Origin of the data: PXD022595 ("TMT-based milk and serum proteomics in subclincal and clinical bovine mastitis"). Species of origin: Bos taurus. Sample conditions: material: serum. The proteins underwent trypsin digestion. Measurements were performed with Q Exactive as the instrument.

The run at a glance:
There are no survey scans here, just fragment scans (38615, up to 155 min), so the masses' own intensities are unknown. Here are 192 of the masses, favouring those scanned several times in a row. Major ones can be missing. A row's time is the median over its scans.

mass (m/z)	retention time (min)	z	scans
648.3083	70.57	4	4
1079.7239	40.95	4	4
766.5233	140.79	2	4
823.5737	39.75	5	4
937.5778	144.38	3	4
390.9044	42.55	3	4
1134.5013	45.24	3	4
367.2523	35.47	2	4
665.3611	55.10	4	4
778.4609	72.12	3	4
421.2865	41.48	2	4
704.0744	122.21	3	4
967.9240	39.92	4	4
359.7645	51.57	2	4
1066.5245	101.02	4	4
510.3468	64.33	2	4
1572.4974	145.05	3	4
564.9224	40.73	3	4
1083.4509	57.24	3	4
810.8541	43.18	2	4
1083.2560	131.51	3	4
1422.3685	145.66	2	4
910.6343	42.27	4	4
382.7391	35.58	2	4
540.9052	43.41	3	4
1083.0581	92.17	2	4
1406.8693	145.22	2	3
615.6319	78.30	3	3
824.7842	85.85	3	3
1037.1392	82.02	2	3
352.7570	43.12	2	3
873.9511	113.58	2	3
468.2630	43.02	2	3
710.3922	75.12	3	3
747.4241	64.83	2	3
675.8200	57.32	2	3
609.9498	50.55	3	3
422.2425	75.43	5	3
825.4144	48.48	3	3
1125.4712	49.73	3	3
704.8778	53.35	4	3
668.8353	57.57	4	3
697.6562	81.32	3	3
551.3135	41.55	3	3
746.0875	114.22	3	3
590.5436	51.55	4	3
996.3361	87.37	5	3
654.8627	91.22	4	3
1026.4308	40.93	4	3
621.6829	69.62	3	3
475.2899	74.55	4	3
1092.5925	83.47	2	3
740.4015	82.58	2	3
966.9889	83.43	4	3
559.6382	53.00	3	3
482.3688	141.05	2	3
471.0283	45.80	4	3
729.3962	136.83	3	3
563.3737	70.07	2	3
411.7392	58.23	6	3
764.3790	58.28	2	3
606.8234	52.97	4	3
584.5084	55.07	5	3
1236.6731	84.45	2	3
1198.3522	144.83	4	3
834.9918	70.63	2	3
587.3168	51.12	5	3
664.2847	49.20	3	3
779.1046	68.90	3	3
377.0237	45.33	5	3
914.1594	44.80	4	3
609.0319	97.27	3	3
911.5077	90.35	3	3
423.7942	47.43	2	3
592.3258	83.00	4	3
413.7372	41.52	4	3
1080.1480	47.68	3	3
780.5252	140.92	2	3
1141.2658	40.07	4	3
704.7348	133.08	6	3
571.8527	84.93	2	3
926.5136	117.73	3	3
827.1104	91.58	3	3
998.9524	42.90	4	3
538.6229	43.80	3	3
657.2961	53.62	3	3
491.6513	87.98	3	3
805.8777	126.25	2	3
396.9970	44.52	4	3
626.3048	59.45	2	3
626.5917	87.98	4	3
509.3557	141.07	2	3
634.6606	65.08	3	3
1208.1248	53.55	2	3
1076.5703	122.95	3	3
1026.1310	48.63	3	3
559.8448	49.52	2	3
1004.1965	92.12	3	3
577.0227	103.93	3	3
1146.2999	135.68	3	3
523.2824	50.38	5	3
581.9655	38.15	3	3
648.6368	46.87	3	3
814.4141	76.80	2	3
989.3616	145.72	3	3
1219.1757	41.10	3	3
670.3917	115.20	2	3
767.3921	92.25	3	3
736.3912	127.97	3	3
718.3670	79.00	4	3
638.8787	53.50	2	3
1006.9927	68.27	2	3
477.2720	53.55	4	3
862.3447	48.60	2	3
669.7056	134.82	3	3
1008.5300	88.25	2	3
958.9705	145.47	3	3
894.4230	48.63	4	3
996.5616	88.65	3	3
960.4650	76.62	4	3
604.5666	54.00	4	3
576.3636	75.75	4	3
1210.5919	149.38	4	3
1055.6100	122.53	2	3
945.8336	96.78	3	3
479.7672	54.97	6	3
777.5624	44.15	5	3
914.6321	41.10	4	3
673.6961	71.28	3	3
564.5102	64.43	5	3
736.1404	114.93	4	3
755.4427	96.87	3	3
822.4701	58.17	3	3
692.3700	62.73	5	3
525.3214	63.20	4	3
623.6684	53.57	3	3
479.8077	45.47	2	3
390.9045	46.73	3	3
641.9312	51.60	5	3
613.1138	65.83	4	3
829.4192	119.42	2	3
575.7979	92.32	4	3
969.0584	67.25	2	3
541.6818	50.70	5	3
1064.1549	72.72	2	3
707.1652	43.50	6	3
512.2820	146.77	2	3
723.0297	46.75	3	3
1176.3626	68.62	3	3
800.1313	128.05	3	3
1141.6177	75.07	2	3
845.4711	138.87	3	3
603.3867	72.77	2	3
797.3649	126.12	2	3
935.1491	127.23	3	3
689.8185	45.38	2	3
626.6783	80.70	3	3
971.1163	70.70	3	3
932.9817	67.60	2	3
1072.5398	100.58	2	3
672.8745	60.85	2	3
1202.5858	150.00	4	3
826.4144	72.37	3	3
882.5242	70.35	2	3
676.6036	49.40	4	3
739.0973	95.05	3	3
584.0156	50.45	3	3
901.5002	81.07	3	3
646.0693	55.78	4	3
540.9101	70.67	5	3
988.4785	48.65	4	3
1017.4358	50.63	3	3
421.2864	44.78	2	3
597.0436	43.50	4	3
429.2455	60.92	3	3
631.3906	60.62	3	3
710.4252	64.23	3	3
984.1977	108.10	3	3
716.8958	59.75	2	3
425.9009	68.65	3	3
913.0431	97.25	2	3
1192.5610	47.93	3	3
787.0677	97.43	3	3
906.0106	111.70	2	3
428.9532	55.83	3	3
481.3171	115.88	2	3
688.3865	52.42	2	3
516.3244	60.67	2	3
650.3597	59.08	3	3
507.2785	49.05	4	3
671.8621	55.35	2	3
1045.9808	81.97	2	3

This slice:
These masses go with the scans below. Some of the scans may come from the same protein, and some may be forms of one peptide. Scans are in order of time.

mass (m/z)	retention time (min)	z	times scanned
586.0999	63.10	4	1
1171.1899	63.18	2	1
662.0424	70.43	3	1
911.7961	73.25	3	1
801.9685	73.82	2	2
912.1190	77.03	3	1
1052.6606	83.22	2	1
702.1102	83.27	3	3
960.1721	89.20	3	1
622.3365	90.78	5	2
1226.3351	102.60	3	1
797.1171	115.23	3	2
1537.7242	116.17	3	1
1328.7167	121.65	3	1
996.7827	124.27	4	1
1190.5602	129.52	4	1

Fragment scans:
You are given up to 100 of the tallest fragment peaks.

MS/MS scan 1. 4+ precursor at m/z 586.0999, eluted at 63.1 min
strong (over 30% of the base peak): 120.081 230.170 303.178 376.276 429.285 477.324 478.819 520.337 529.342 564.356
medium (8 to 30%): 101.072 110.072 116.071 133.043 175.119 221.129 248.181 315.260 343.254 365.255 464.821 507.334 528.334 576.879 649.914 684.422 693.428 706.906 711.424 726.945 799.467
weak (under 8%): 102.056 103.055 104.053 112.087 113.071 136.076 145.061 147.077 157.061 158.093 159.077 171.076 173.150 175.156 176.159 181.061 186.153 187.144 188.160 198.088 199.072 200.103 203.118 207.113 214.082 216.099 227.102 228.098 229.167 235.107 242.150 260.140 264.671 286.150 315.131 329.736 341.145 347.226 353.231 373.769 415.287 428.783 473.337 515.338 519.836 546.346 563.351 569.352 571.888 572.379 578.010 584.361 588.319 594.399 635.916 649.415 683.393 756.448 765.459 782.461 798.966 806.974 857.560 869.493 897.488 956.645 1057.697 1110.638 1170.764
Candidates, best first: {"[+229.1629]-K[+229.1629]AAQVTIQSSGTFSTK[+229.1629]": 0.99}
Labelled peaks: [(101.072, "Q immonium"), (120.081, "F immonium"), (145.061, "int. SG"), (159.077, "int. GT"), (198.088, "int. QS-18"), (200.103, "int. AQ"), (207.113, "int. FS-28"), (216.099, "int. QS"), (230.170, "intact tag"), (235.107, "int. FS"), (242.150, "int. IQ"), (329.736, "b2^2"), (365.255, "b3^2"), (376.276, "y1"), (429.285, "b4^2"), (477.324, "y2"), (478.819, "b5^2"), (520.337, "b6-18^2"), (529.342, "b6^2"), (546.346, "y3-18"), (564.356, "y3"), (576.879, "b7-18^2"), (649.914, "b8^2"), (684.422, "b9-18^2"), (693.428, "b9^2"), (711.424, "y4"), (756.448, "b11-18^2"), (765.459, "b11^2"), (806.974, "b12-18^2"), (857.560, "b4"), (869.493, "y6"), (1170.764, "b7")]

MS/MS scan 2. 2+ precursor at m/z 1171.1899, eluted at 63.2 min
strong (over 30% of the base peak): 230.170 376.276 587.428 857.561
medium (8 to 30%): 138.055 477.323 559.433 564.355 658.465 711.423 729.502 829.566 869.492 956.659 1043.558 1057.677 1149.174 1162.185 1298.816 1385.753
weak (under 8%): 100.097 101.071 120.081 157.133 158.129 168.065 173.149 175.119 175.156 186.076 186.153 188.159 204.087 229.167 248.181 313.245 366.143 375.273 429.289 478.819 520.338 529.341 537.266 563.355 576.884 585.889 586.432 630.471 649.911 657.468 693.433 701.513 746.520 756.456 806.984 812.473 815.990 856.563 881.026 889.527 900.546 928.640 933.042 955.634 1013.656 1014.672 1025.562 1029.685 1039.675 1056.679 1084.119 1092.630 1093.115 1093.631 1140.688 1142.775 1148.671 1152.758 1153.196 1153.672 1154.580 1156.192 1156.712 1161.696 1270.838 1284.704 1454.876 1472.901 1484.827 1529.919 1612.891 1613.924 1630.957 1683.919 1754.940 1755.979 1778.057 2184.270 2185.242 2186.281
Same neutral mass as scan 1, at another charge and at about the same time. Recurring here: that scan's b4, b8^2, b9^2, y1, y2, y3, y4 and y6.
Candidates, best first: {"[+229.1629]-K[+229.1629]AAQVTIQSSGTFSTK[+229.1629]": 0.99}
Labelled peaks: [(101.071, "Q immonium"), (120.081, "F immonium"), (230.170, "intact tag"), (376.276, "y1"), (477.323, "y2"), (559.433, "a1"), (564.355, "y3"), (587.428, "b1"), (630.471, "a2"), (649.911, "b8^2"), (658.465, "b2"), (693.433, "b9^2"), (701.513, "a3"), (711.423, "y4"), (729.502, "b3"), (756.456, "b11-18^2"), (806.984, "b12-18^2"), (812.473, "y5"), (815.990, "b12^2"), (829.566, "a4"), (857.561, "b4"), (869.492, "y6"), (889.527, "b13^2"), (933.042, "b14^2"), (1025.562, "y8-18"), (1029.685, "a6"), (1039.675, "b6-18"), (1043.558, "y8"), (1057.677, "b6"), (1152.758, "b7-18"), (1154.580, "y9-17"), (1162.185, "parent-18^2"), (1284.704, "y10"), (1298.816, "b8"), (1385.753, "y11"), (1454.876, "b10-18"), (1472.901, "b10"), (1484.827, "y12"), (1529.919, "b11"), (1612.891, "y13"), (1613.924, "b12-17"), (1630.957, "b12"), (1683.919, "y14"), (1754.940, "y15")]

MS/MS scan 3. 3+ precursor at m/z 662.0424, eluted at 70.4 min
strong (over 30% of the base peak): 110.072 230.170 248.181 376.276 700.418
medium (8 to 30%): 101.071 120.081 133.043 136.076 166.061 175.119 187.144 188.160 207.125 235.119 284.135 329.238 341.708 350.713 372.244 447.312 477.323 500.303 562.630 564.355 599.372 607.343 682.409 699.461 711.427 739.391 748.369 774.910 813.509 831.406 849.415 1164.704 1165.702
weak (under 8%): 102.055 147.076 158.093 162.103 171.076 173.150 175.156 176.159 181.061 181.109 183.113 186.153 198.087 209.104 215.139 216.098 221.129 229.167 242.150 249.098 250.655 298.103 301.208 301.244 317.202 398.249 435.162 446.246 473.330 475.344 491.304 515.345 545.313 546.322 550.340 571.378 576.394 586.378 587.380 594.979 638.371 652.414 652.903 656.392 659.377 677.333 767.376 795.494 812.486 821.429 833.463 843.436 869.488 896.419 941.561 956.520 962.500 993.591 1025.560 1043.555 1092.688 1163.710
Against scan 2, this peptide measures about 357.26 Da lighter. Shared peaks include that scan's y1, y2, y3, y4, y6 and y8. Shifted by that mass: that scan's b2 to 301.208 (b1 here), b3 to 372.244 (b2 here), b4 to 500.303 (b3 here), b6 to 700.418 (b5 here), b8 to 941.561 (b7 here).
Candidates, best first: {"[+229.1629]-AAQVTIQSSGTFSTK[+229.1629]": 0.99}
Labelled peaks: [(101.071, "Q immonium"), (120.081, "F immonium"), (230.170, "intact tag"), (301.208, "b1"), (372.244, "b2"), (376.276, "y1"), (477.323, "y2"), (500.303, "b3"), (564.355, "y3"), (571.378, "a4"), (599.372, "b4"), (682.409, "b5-18"), (700.418, "b5"), (711.427, "y4"), (795.494, "b6-18"), (813.509, "b6"), (833.463, "y14-18^2"), (869.488, "y6"), (941.561, "b7"), (956.520, "y7"), (1043.555, "y8")]

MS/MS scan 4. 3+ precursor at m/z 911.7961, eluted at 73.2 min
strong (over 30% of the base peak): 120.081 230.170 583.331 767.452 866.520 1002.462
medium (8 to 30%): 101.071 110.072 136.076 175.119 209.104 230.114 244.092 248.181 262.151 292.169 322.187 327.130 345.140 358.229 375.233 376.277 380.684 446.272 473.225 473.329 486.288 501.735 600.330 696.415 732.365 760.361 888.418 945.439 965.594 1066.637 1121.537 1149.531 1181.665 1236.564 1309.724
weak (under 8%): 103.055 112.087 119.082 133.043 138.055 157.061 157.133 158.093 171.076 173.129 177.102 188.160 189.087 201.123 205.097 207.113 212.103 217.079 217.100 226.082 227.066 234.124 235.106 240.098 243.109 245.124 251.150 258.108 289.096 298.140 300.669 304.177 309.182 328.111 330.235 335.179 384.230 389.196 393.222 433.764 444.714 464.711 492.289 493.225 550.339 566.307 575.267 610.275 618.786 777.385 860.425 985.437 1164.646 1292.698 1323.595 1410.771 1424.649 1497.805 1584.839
Candidates, best first: {"[+229.1629]-QQNC[+57.0215]QGGFSSTQDTVVALHALSR": 0.90}
Labelled peaks: [(101.071, "Q immonium"), (110.072, "H immonium"), (112.087, "R-17 immonium"), (120.081, "F immonium"), (133.043, "C(cam) immonium"), (158.093, "y1-17"), (171.076, "int. ST-18"), (173.129, "int. TV-28"), (175.119, "y1"), (177.102, "int. GF-28"), (189.087, "int. ST"), (201.123, "int. TV"), (205.097, "int. GF"), (207.113, "int. FS-28"), (209.104, "int. HA"), (212.103, "int. TQ-18"), (230.114, "int. TQ"), (230.170, "intact tag"), (235.106, "int. FS"), (243.109, "int. QN"), (244.092, "int. QD"), (245.124, "y2-17"), (251.150, "int. LH"), (262.151, "y2"), (289.096, "int. C[+57.0215]Q"), (292.169, "y5^2"), (322.187, "int. ALH"), (327.130, "int. TQD-18"), (330.235, "a1"), (345.140, "int. TQD"), (358.229, "b1"), (375.233, "y3"), (384.230, "y7^2"), (393.222, "int. ALHA"), (433.764, "y8^2"), (446.272, "y4"), (486.288, "b2"), (566.307, "y5-17"), (583.331, "y5"), (600.330, "b3"), (696.415, "y6"), (732.365, "a4"), (760.361, "b4"), (767.452, "y7"), (860.425, "a5"), (866.520, "y8"), (888.418, "b5"), (945.439, "b6"), (965.594, "y9"), (985.437, "b7-17"), (1002.462, "b7"), (1066.637, "y10"), (1121.537, "a8"), (1149.531, "b8"), (1164.646, "y11-17"), (1181.665, "y11"), (1236.564, "b9"), (1292.698, "y12-17"), (1309.724, "y12"), (1323.595, "b10"), (1410.771, "y13"), (1424.649, "b11"), (1497.805, "y14"), (1584.839, "y15")]

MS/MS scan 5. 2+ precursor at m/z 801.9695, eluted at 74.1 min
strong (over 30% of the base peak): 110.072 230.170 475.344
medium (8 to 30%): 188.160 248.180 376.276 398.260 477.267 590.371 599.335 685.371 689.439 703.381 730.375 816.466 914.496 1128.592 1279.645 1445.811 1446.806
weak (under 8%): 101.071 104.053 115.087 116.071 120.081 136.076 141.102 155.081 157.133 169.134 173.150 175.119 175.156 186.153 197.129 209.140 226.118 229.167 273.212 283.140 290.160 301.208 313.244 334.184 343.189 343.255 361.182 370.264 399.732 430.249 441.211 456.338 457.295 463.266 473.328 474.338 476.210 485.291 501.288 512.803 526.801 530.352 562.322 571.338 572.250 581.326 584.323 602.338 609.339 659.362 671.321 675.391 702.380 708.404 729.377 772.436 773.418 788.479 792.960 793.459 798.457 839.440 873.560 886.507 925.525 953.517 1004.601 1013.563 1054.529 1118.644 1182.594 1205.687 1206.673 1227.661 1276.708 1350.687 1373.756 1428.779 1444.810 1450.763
Candidates, best first: {"[+229.1629]-PASNMAIVDVK[+229.1629]": 0.99}
Labelled peaks: [(104.053, "M immonium"), (230.170, "intact tag"), (370.264, "a2"), (376.276, "y1"), (398.260, "b2"), (457.295, "a3"), (475.344, "y2"), (485.291, "b3"), (571.338, "a4"), (581.326, "b4-18"), (590.371, "y3"), (599.335, "b4"), (689.439, "y4"), (702.380, "a5"), (730.375, "b5"), (792.960, "parent-18^2"), (793.459, "parent-17^2"), (873.560, "y6"), (886.507, "a7"), (914.496, "b7"), (1004.601, "y7"), (1013.563, "b8"), (1118.644, "y8"), (1128.592, "b9"), (1227.661, "b10"), (1276.708, "y10")]

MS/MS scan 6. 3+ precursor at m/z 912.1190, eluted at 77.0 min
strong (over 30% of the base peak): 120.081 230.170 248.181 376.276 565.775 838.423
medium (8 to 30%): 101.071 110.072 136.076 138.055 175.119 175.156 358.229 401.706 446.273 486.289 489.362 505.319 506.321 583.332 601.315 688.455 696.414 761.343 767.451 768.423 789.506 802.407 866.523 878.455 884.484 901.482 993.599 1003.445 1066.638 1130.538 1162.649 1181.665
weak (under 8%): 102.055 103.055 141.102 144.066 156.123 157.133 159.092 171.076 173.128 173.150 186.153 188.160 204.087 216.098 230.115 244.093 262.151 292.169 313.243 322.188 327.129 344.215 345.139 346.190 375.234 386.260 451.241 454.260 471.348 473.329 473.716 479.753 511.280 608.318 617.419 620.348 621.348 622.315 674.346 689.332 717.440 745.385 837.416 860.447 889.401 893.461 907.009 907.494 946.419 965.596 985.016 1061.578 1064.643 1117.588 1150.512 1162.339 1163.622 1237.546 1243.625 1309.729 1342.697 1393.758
Relative to scan 4, this peptide measures about 0.97 Da heavier. Shared peaks include that scan's y5^2, y6, y7, y8, y9, y10, y11 and y12. Moved by the same mass: that scan's b4 to 761.343, b5 to 889.401, b6 to 946.419, b7 to 1003.445, b8 to 1150.512.
Candidates, best first: {"[+229.1629]-QQN[+0.9840]C[+57.0215]QGGFSSTQDTVVALHALSR": 0.98}
Labelled peaks: [(101.071, "Q immonium"), (110.072, "H immonium"), (120.081, "F immonium"), (175.119, "y1"), (230.170, "intact tag"), (262.151, "y2"), (292.169, "y5^2"), (322.188, "int. ALH"), (327.129, "int. TQD-18"), (345.139, "int. TQD"), (358.229, "b1"), (375.234, "y3"), (446.273, "y4"), (486.289, "b2"), (583.332, "y5"), (601.315, "b3"), (696.414, "y6"), (761.343, "b4"), (767.451, "y7"), (866.523, "y8"), (889.401, "b5"), (946.419, "b6"), (965.596, "y9"), (1003.445, "b7"), (1066.638, "y10"), (1150.512, "b8"), (1181.665, "y11"), (1237.546, "b9"), (1309.729, "y12"), (1393.758, "y13-17")]

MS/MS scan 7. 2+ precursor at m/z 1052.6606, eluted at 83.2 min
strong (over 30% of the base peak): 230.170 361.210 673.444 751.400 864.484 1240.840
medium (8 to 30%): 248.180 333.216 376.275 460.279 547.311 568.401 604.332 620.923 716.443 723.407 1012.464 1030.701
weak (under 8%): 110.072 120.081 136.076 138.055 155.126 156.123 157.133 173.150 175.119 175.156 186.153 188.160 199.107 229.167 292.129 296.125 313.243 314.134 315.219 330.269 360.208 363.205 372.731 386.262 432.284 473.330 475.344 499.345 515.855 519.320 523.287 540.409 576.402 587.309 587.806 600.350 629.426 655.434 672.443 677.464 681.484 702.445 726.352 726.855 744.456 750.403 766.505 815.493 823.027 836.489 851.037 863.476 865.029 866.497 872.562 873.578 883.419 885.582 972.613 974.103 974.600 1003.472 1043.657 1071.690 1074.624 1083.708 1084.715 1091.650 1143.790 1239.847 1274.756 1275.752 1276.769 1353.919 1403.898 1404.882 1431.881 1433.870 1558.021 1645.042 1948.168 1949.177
Candidates, best first: {"[+229.1629]-MVSGFIPLK[+229.1629]PTVK[+229.1629]": 0.99}
Labelled peaks: [(120.081, "F immonium"), (199.107, "int. PT"), (230.170, "intact tag"), (292.129, "int. SGF"), (333.216, "a1"), (361.210, "b1"), (376.275, "y1"), (432.284, "a2"), (460.279, "b2"), (475.344, "y2"), (519.320, "a3"), (547.311, "b3"), (568.401, "int. PLK[+229.1629]"), (604.332, "b4"), (620.923, "y7^2"), (655.434, "y4-18"), (673.444, "y4"), (677.464, "y8^2"), (681.484, "int. IPLK[+229.1629]"), (716.443, "b9^2"), (723.407, "a5"), (751.400, "b5"), (766.505, "int. PLK[+229.1629]PT"), (815.493, "b11^2"), (823.027, "y11^2"), (836.489, "a6"), (864.484, "b6"), (865.029, "b12^2"), (872.562, "y12^2"), (1030.701, "y5"), (1043.657, "parent-18^2"), (1074.624, "b8"), (1143.790, "y6"), (1240.840, "y7"), (1353.919, "y8"), (1431.881, "b9"), (1558.021, "y10"), (1645.042, "y11")]

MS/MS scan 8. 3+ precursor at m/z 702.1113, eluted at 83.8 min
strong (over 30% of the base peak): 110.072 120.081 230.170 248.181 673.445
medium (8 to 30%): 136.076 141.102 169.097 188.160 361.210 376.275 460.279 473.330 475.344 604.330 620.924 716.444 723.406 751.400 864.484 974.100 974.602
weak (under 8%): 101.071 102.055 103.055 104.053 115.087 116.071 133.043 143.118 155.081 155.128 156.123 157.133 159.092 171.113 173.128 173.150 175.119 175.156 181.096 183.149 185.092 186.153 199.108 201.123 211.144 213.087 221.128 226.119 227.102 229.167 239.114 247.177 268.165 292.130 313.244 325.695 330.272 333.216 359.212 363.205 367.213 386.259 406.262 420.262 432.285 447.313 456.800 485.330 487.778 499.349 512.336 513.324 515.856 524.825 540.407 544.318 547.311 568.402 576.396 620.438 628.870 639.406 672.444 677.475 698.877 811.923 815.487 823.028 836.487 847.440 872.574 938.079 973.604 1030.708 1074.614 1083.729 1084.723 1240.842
The same neutral mass as scan 7, at another charge. Shared peaks include that scan's b11^2, y1, y2, y4, y5, y7, y7^2 and y11^2.
Candidates, best first: {"[+229.1629]-MVSGFIPLK[+229.1629]PTVK[+229.1629]": 0.99}
Labelled peaks: [(104.053, "M immonium"), (120.081, "F immonium"), (230.170, "intact tag"), (292.130, "int. SGF"), (333.216, "a1"), (361.210, "b1"), (376.275, "y1"), (432.285, "a2"), (460.279, "b2"), (475.344, "y2"), (515.856, "y5^2"), (547.311, "b3"), (568.402, "int. PLK[+229.1629]"), (576.396, "y3"), (604.330, "b4"), (620.924, "y7^2"), (673.445, "y4"), (716.444, "b9^2"), (723.406, "a5"), (751.400, "b5"), (815.487, "b11^2"), (823.028, "y11^2"), (836.487, "a6"), (864.484, "b6"), (1030.708, "y5"), (1074.614, "b8"), (1240.842, "y7")]

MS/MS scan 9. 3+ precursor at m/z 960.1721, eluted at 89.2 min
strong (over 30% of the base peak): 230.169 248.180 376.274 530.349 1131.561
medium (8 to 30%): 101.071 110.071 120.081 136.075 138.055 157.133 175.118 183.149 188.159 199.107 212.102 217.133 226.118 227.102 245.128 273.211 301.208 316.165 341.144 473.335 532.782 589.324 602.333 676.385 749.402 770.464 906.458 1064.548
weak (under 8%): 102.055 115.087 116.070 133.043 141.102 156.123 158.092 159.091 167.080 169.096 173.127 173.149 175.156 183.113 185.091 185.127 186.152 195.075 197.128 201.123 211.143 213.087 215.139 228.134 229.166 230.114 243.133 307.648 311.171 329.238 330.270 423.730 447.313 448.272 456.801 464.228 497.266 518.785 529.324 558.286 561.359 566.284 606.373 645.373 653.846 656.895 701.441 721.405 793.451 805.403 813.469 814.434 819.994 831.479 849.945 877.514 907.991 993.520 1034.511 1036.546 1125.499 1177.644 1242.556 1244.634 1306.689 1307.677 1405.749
Candidates, best first: {"K[+229.1629]DEFPFALEVQTLPQTC[+57.0215]DGPK[+229.1629]": 0.80, "[+229.1629]-KDEFPFALEVQTLPQTC[+57.0215]DGPK[+229.1629]": 0.20}
Labelled peaks, taking the likeliest candidate: [(101.071, "Q immonium"), (102.055, "E immonium"), (120.081, "F immonium"), (133.043, "C(cam) immonium"), (230.169, "intact tag"), (316.165, "int. PFA"), (330.270, "a1"), (376.274, "y1"), (423.730, "b5^2"), (497.266, "b6^2"), (530.349, "y3"), (532.782, "b7^2"), (558.286, "int. PFALE"), (566.284, "y8^2"), (589.324, "b8^2"), (602.333, "b3"), (645.373, "y4"), (653.846, "b9^2"), (721.405, "a4"), (749.402, "b4"), (805.403, "y5"), (906.458, "y6"), (993.520, "b6"), (1034.511, "y7"), (1064.548, "b7"), (1131.561, "y8"), (1177.644, "b8"), (1244.634, "y9"), (1306.689, "b9"), (1405.749, "b10")]

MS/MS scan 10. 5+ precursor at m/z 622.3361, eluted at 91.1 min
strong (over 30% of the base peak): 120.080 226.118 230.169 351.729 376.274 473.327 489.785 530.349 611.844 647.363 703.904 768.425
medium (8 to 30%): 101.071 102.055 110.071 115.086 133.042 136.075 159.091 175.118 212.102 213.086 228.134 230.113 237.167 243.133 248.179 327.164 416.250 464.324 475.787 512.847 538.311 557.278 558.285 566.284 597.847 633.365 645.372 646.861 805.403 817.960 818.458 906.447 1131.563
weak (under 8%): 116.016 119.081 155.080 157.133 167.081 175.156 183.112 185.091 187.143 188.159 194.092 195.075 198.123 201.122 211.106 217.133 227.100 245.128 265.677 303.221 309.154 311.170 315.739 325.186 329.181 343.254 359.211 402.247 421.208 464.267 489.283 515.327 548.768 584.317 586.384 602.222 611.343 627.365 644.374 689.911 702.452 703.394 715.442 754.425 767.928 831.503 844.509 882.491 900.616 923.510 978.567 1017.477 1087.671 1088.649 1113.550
Candidates, best first: {"[+229.1629]-K[+229.1629]DEFPFALEVQTLPQTC[+57.0215]DGPK[+229.1629]": 0.90}
Labelled peaks: [(101.071, "Q immonium"), (102.055, "E immonium"), (120.080, "F immonium"), (133.042, "C(cam) immonium"), (155.080, "int. GP"), (198.123, "int. PQ-28"), (212.102, "int. QT-18"), (217.133, "int. FP-28"), (226.118, "int. PQ"), (228.134, "int. VQ"), (230.113, "int. QT"), (230.169, "intact tag"), (237.167, "y2^2"), (243.133, "int. LE"), (245.128, "int. FP"), (265.677, "y3^2"), (309.154, "int. PQT-18"), (311.170, "int. VQT-18"), (327.164, "int. PQT"), (329.181, "int. VQT"), (351.729, "b2^2"), (376.274, "y1"), (416.250, "b3^2"), (473.327, "y2"), (489.785, "b4^2"), (530.349, "y3"), (538.311, "b5^2"), (557.278, "y8-18^2"), (566.284, "y8^2"), (602.222, "int. PQTC[+57.0215]D"), (611.844, "b6^2"), (627.365, "y4-18"), (645.372, "y4"), (647.363, "b7^2"), (702.452, "b2"), (703.904, "b8^2"), (768.425, "b9^2"), (805.403, "y5"), (817.960, "b10^2"), (818.458, "b10^2 M+1"), (906.447, "y6"), (923.510, "b12-18^2"), (978.567, "b4"), (1017.477, "y7-17"), (1113.550, "y8-18"), (1131.563, "y8")]

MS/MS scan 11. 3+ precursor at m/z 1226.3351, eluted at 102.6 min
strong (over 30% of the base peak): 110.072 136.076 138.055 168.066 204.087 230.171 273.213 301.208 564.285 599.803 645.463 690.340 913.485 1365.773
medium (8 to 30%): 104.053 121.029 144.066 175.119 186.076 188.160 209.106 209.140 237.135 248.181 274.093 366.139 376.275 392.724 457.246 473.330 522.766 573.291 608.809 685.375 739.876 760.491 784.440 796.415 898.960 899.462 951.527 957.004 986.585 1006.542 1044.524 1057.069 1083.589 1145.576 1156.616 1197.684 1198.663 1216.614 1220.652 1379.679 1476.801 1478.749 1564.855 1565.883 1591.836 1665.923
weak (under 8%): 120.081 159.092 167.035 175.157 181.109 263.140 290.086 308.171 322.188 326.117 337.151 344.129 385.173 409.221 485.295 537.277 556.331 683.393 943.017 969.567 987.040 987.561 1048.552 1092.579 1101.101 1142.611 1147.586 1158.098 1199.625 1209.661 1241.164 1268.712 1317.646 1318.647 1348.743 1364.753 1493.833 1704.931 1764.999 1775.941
Candidates, best first: {"[+229.1629]-APSAEVEMTAYVILAHVTAQPAPNPEDLK[+229.1629]R": 0.99}
Labelled peaks: [(104.053, "M immonium"), (110.072, "H immonium"), (136.076, "Y immonium"), (175.119, "y1"), (181.109, "int. AH-28"), (209.106, "int. AH"), (209.140, "int. HV-28"), (230.171, "intact tag"), (237.135, "int. HV"), (263.140, "int. YV"), (273.213, "a1"), (301.208, "b1"), (308.171, "int. AHV"), (322.188, "int. LAH"), (385.173, "int. PSAE"), (409.221, "int. AHVT"), (485.295, "b3"), (556.331, "b4"), (645.463, "y3"), (683.393, "y10^2"), (685.375, "b5"), (760.491, "y4"), (784.440, "b6"), (913.485, "b7"), (943.017, "y15-17^2"), (951.527, "y15^2"), (957.004, "b16^2"), (969.567, "y6-17"), (986.585, "y6"), (987.040, "y16^2"), (1006.542, "b17^2"), (1044.524, "b8"), (1057.069, "b18^2"), (1092.579, "b19^2"), (1145.576, "b9"), (1156.616, "b20^2"), (1197.684, "y8"), (1216.614, "b10"), (1220.652, "parent-17^3"), (1268.712, "y9"), (1348.743, "y10-17"), (1365.773, "y10"), (1379.679, "b11"), (1476.801, "y11-17"), (1478.749, "b12"), (1493.833, "y11"), (1564.855, "y12"), (1591.836, "b13"), (1665.923, "y13"), (1704.931, "b14"), (1764.999, "y14"), (1775.941, "b15")]

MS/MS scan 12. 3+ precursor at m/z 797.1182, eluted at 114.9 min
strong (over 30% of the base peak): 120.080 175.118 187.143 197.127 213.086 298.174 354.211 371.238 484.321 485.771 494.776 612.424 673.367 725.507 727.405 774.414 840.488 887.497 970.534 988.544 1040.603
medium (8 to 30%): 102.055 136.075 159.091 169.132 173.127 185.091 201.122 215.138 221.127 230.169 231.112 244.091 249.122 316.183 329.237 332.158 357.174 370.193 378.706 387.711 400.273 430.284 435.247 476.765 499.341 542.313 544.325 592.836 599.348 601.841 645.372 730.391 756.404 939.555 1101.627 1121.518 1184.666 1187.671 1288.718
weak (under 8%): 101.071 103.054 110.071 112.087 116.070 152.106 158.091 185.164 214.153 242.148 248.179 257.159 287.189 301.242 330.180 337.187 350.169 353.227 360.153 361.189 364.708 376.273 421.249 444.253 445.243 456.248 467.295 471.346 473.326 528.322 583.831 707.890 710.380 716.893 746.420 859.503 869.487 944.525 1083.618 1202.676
Candidates, best first: {"[+229.1629]-VTNETLTLTFTVLQDIPVR": 0.90}
Labelled peaks: [(101.071, "Q immonium"), (102.055, "E immonium"), (112.087, "R-17 immonium"), (120.080, "F immonium"), (158.091, "y1-17"), (169.132, "int. PV-28"), (173.127, "int. TV-28"), (175.118, "y1"), (187.143, "int. TL-28"), (197.127, "int. PV"), (201.122, "int. TV"), (214.153, "int. LQ-28"), (215.138, "int. TL"), (221.127, "int. TF-28"), (230.169, "intact tag"), (231.112, "int. TF-18"), (242.148, "int. LQ"), (244.091, "int. NE"), (249.122, "int. TF"), (257.159, "y2-17"), (298.174, "int. TLT-18"), (301.242, "a1"), (316.183, "int. TLT"), (329.237, "b1"), (332.158, "int. TFT-18"), (350.169, "int. TFT"), (353.227, "y3-18"), (354.211, "y3-17"), (357.174, "int. LQD"), (371.238, "y3"), (430.284, "b2"), (467.295, "y4-17"), (484.321, "y4"), (544.325, "b3"), (599.348, "y5"), (645.372, "a4"), (673.367, "b4"), (710.380, "y6-17"), (727.405, "y6"), (746.420, "a5"), (756.404, "b5-18"), (774.414, "b5"), (840.488, "y7"), (859.503, "a6"), (869.487, "b6-18"), (887.497, "b6"), (939.555, "y8"), (970.534, "b7-18"), (988.544, "b7"), (1040.603, "y9"), (1083.618, "b8-18"), (1101.627, "b8"), (1184.666, "b9-18"), (1187.671, "y10"), (1202.676, "b9"), (1288.718, "y11")]

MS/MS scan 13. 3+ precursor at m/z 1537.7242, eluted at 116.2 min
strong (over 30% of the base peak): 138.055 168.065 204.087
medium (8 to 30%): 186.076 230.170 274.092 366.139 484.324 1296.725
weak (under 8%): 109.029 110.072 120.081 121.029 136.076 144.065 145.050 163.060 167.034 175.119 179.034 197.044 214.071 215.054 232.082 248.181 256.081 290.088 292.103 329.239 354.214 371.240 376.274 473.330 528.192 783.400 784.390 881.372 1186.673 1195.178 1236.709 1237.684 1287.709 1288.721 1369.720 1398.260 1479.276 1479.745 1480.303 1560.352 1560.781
Candidates, best first: {"[+229.1629]-VTNETLTLTFTVLQDIPVR carrying about 2222 Da of N-glycan of unsettled composition": 0.90}
Labelled peaks: [(120.081, "F immonium"), (138.055, "ox HexNAc fragment"), (144.065, "ox HexNAc fragment"), (168.065, "ox HexNAc-2H2O"), (175.119, "y1"), (186.076, "ox HexNAc-H2O"), (204.087, "ox HexNAc"), (230.170, "intact tag"), (274.092, "ox NeuAc-H2O"), (292.103, "ox NeuAc"), (329.239, "b1"), (354.214, "y3-17"), (366.139, "ox HexHexNAc"), (371.240, "y3"), (484.324, "y4"), (528.192, "ox Hex2HexNAc"), (1195.178, "Y0^2"), (1288.721, "y11"), (1296.725, "Y1^2"), (1398.260, "Y2^2"), (1479.276, "Y3^2")]

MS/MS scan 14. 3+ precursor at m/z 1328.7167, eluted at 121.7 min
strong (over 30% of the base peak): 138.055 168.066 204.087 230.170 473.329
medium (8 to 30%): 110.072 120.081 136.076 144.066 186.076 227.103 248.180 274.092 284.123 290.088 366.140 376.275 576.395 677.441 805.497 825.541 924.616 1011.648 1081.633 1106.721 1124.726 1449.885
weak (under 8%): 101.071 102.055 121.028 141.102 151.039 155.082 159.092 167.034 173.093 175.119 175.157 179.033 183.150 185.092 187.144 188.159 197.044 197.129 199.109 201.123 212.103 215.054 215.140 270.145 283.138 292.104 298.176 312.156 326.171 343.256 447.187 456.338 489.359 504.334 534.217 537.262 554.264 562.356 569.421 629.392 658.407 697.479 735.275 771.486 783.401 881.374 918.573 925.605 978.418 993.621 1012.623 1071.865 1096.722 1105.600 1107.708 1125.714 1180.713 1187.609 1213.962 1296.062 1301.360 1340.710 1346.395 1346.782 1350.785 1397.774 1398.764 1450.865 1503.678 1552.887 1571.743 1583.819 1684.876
Candidates, best first: {"[+229.1629]-LLLQQVSLPEVPGEYSMSVTGEGC[+57.0215]VYLQTSLK[+229.1629]": 0.90}
Labelled peaks: [(101.071, "Q immonium"), (102.055, "E immonium"), (136.076, "Y immonium"), (230.170, "intact tag"), (284.123, "int. PGE"), (298.176, "int. SLP"), (326.171, "int. PEV"), (343.256, "b1"), (376.275, "y1"), (447.187, "int. PGEY"), (456.338, "b2"), (489.359, "y2"), (534.217, "int. PGEYS"), (569.421, "b3"), (576.395, "y3"), (677.441, "y4"), (697.479, "b4"), (783.401, "y12-18^2"), (805.497, "y5"), (825.541, "b5"), (918.573, "y6"), (924.616, "b6"), (993.621, "b7-18"), (1011.648, "b7"), (1081.633, "y7"), (1096.722, "a8"), (1106.721, "b8-18"), (1107.708, "b8-17"), (1124.726, "b8"), (1180.713, "y8"), (1397.774, "y10"), (1449.885, "b11"), (1583.819, "y12"), (1684.876, "y13")]

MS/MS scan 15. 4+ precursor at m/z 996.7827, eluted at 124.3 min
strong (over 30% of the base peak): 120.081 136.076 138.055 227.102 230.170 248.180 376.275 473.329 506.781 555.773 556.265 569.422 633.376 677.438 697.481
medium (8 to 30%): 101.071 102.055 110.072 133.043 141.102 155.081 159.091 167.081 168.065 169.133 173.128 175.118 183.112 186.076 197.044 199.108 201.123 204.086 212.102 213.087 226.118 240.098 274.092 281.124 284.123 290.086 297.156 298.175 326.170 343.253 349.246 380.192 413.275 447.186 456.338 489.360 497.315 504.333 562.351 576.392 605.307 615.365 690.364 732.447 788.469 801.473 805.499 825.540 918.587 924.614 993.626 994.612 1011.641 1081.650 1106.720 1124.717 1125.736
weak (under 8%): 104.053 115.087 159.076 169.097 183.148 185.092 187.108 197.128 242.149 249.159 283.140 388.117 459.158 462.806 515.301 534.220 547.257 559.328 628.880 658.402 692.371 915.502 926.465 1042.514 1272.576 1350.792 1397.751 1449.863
Same neutral mass as scan 14, at another charge, but 3 min later. Recurring here: scan 14's y1, y2, y3, y4, y5, y6, y7 and y10.
Candidates, best first: {"[+229.1629]-LLLQQVSLPEVPGEYSMSVTGEGC[+57.0215]VYLQTSLK[+229.1629]": 0.99}
Labelled peaks: [(101.071, "Q immonium"), (102.055, "E immonium"), (104.053, "M immonium"), (133.043, "C(cam) immonium"), (136.076, "Y immonium"), (230.170, "intact tag"), (284.123, "int. PGE"), (298.175, "int. SLP"), (326.170, "int. PEV"), (343.253, "b1"), (376.275, "y1"), (447.186, "int. PGEY"), (456.338, "b2"), (489.360, "y2"), (534.220, "int. PGEYS"), (569.422, "b3"), (576.392, "y3"), (677.438, "y4"), (697.481, "b4"), (788.469, "y5-17"), (805.499, "y5"), (825.540, "b5"), (918.587, "y6"), (924.614, "b6"), (993.626, "b7-18"), (994.612, "b7-17"), (1011.641, "b7"), (1081.650, "y7"), (1106.720, "b8-18"), (1124.717, "b8"), (1397.751, "y10")]

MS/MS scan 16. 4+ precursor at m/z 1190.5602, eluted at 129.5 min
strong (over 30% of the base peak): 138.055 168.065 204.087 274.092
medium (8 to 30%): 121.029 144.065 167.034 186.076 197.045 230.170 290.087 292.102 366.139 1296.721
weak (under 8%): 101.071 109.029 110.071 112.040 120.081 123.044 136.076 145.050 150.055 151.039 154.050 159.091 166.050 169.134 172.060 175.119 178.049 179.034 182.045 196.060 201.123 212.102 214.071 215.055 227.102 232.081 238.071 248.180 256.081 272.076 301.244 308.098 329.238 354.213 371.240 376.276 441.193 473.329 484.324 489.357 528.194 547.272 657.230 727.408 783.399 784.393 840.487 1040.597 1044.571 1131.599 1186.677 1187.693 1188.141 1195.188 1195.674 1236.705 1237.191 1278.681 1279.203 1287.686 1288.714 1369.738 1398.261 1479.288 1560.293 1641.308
Candidates, best first: {"[+229.1629]-VTNETLTLTFTVLQDIPVR plus an N-glycan near 2368 Da; its composition is open, taking the precursor as the M+2 isotope peak": 0.90}
Labelled peaks: [(101.071, "Q immonium"), (120.081, "F immonium"), (138.055, "ox HexNAc fragment"), (144.065, "ox HexNAc fragment"), (168.065, "ox HexNAc-2H2O"), (175.119, "y1"), (186.076, "ox HexNAc-H2O"), (201.123, "int. TV"), (204.087, "ox HexNAc"), (230.170, "intact tag"), (274.092, "ox NeuAc-H2O"), (292.102, "ox NeuAc"), (301.244, "a1"), (329.238, "b1"), (354.213, "y3-17"), (366.139, "ox HexHexNAc"), (371.240, "y3"), (484.324, "y4"), (528.194, "ox Hex2HexNAc"), (657.230, "ox HexHexNAcNeuAc"), (727.408, "y6"), (840.487, "y7"), (1040.597, "y9"), (1195.188, "Y0^2"), (1288.714, "y11"), (1296.721, "Y1^2"), (1369.738, "Y1+Fuc^2"), (1398.261, "Y2^2"), (1479.288, "Y3^2"), (1560.293, "Y4^2")]

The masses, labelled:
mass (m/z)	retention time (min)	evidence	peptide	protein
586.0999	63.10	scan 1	[+229.1629]-K[+229.1629]AAQVTIQSSGTFSTK[+229.1629]	A2M
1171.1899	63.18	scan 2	[+229.1629]-K[+229.1629]AAQVTIQSSGTFSTK[+229.1629]	A2M
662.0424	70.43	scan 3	[+229.1629]-AAQVTIQSSGTFSTK[+229.1629]	A2M
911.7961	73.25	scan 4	[+229.1629]-QQNC[+57.0215]QGGFSSTQDTVVALHALSR	A2M
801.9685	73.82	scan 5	[+229.1629]-PASNMAIVDVK[+229.1629]	A2M
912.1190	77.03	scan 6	[+229.1629]-QQN[+0.9840]C[+57.0215]QGGFSSTQDTVVALHALSR	A2M
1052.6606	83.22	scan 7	[+229.1629]-MVSGFIPLK[+229.1629]PTVK[+229.1629]	A2M
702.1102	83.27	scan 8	[+229.1629]-MVSGFIPLK[+229.1629]PTVK[+229.1629]	A2M
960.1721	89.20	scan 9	K[+229.1629]DEFPFALEVQTLPQTC[+57.0215]DGPK[+229.1629] (site uncertain)	A2M
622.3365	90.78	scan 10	[+229.1629]-K[+229.1629]DEFPFALEVQTLPQTC[+57.0215]DGPK[+229.1629]	A2M
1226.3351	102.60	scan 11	[+229.1629]-APSAEVEMTAYVILAHVTAQPAPNPEDLK[+229.1629]R	A2M
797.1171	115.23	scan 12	[+229.1629]-VTNETLTLTFTVLQDIPVR	A2M
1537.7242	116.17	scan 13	[+229.1629]-VTNETLTLTFTVLQDIPVR, glycosylated (about 2222 Da of glycan, composition uncertain)	A2M
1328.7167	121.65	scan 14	[+229.1629]-LLLQQVSLPEVPGEYSMSVTGEGC[+57.0215]VYLQTSLK[+229.1629]	A2M
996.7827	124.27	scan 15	[+229.1629]-LLLQQVSLPEVPGEYSMSVTGEGC[+57.0215]VYLQTSLK[+229.1629]	A2M
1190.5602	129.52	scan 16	[+229.1629]-VTNETLTLTFTVLQDIPVR, glycosylated (about 2368 Da of glycan, composition uncertain), taking the precursor as the M+2 isotope peak	A2M

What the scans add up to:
- Scans 1, 2, 3, 4, 5, 6, 7, 8, 9, 10, 11, 12, 13, 14, 15 and 16: 9 peptides of Alpha-2-macroglobulin (A2M, Q7SIH1). These scans cover residues 1238-1267, 1278-1300, 1311-1326, 1335-1366, 1373-1393, 1411-1434 and 1458-1476 of its 1510 residues.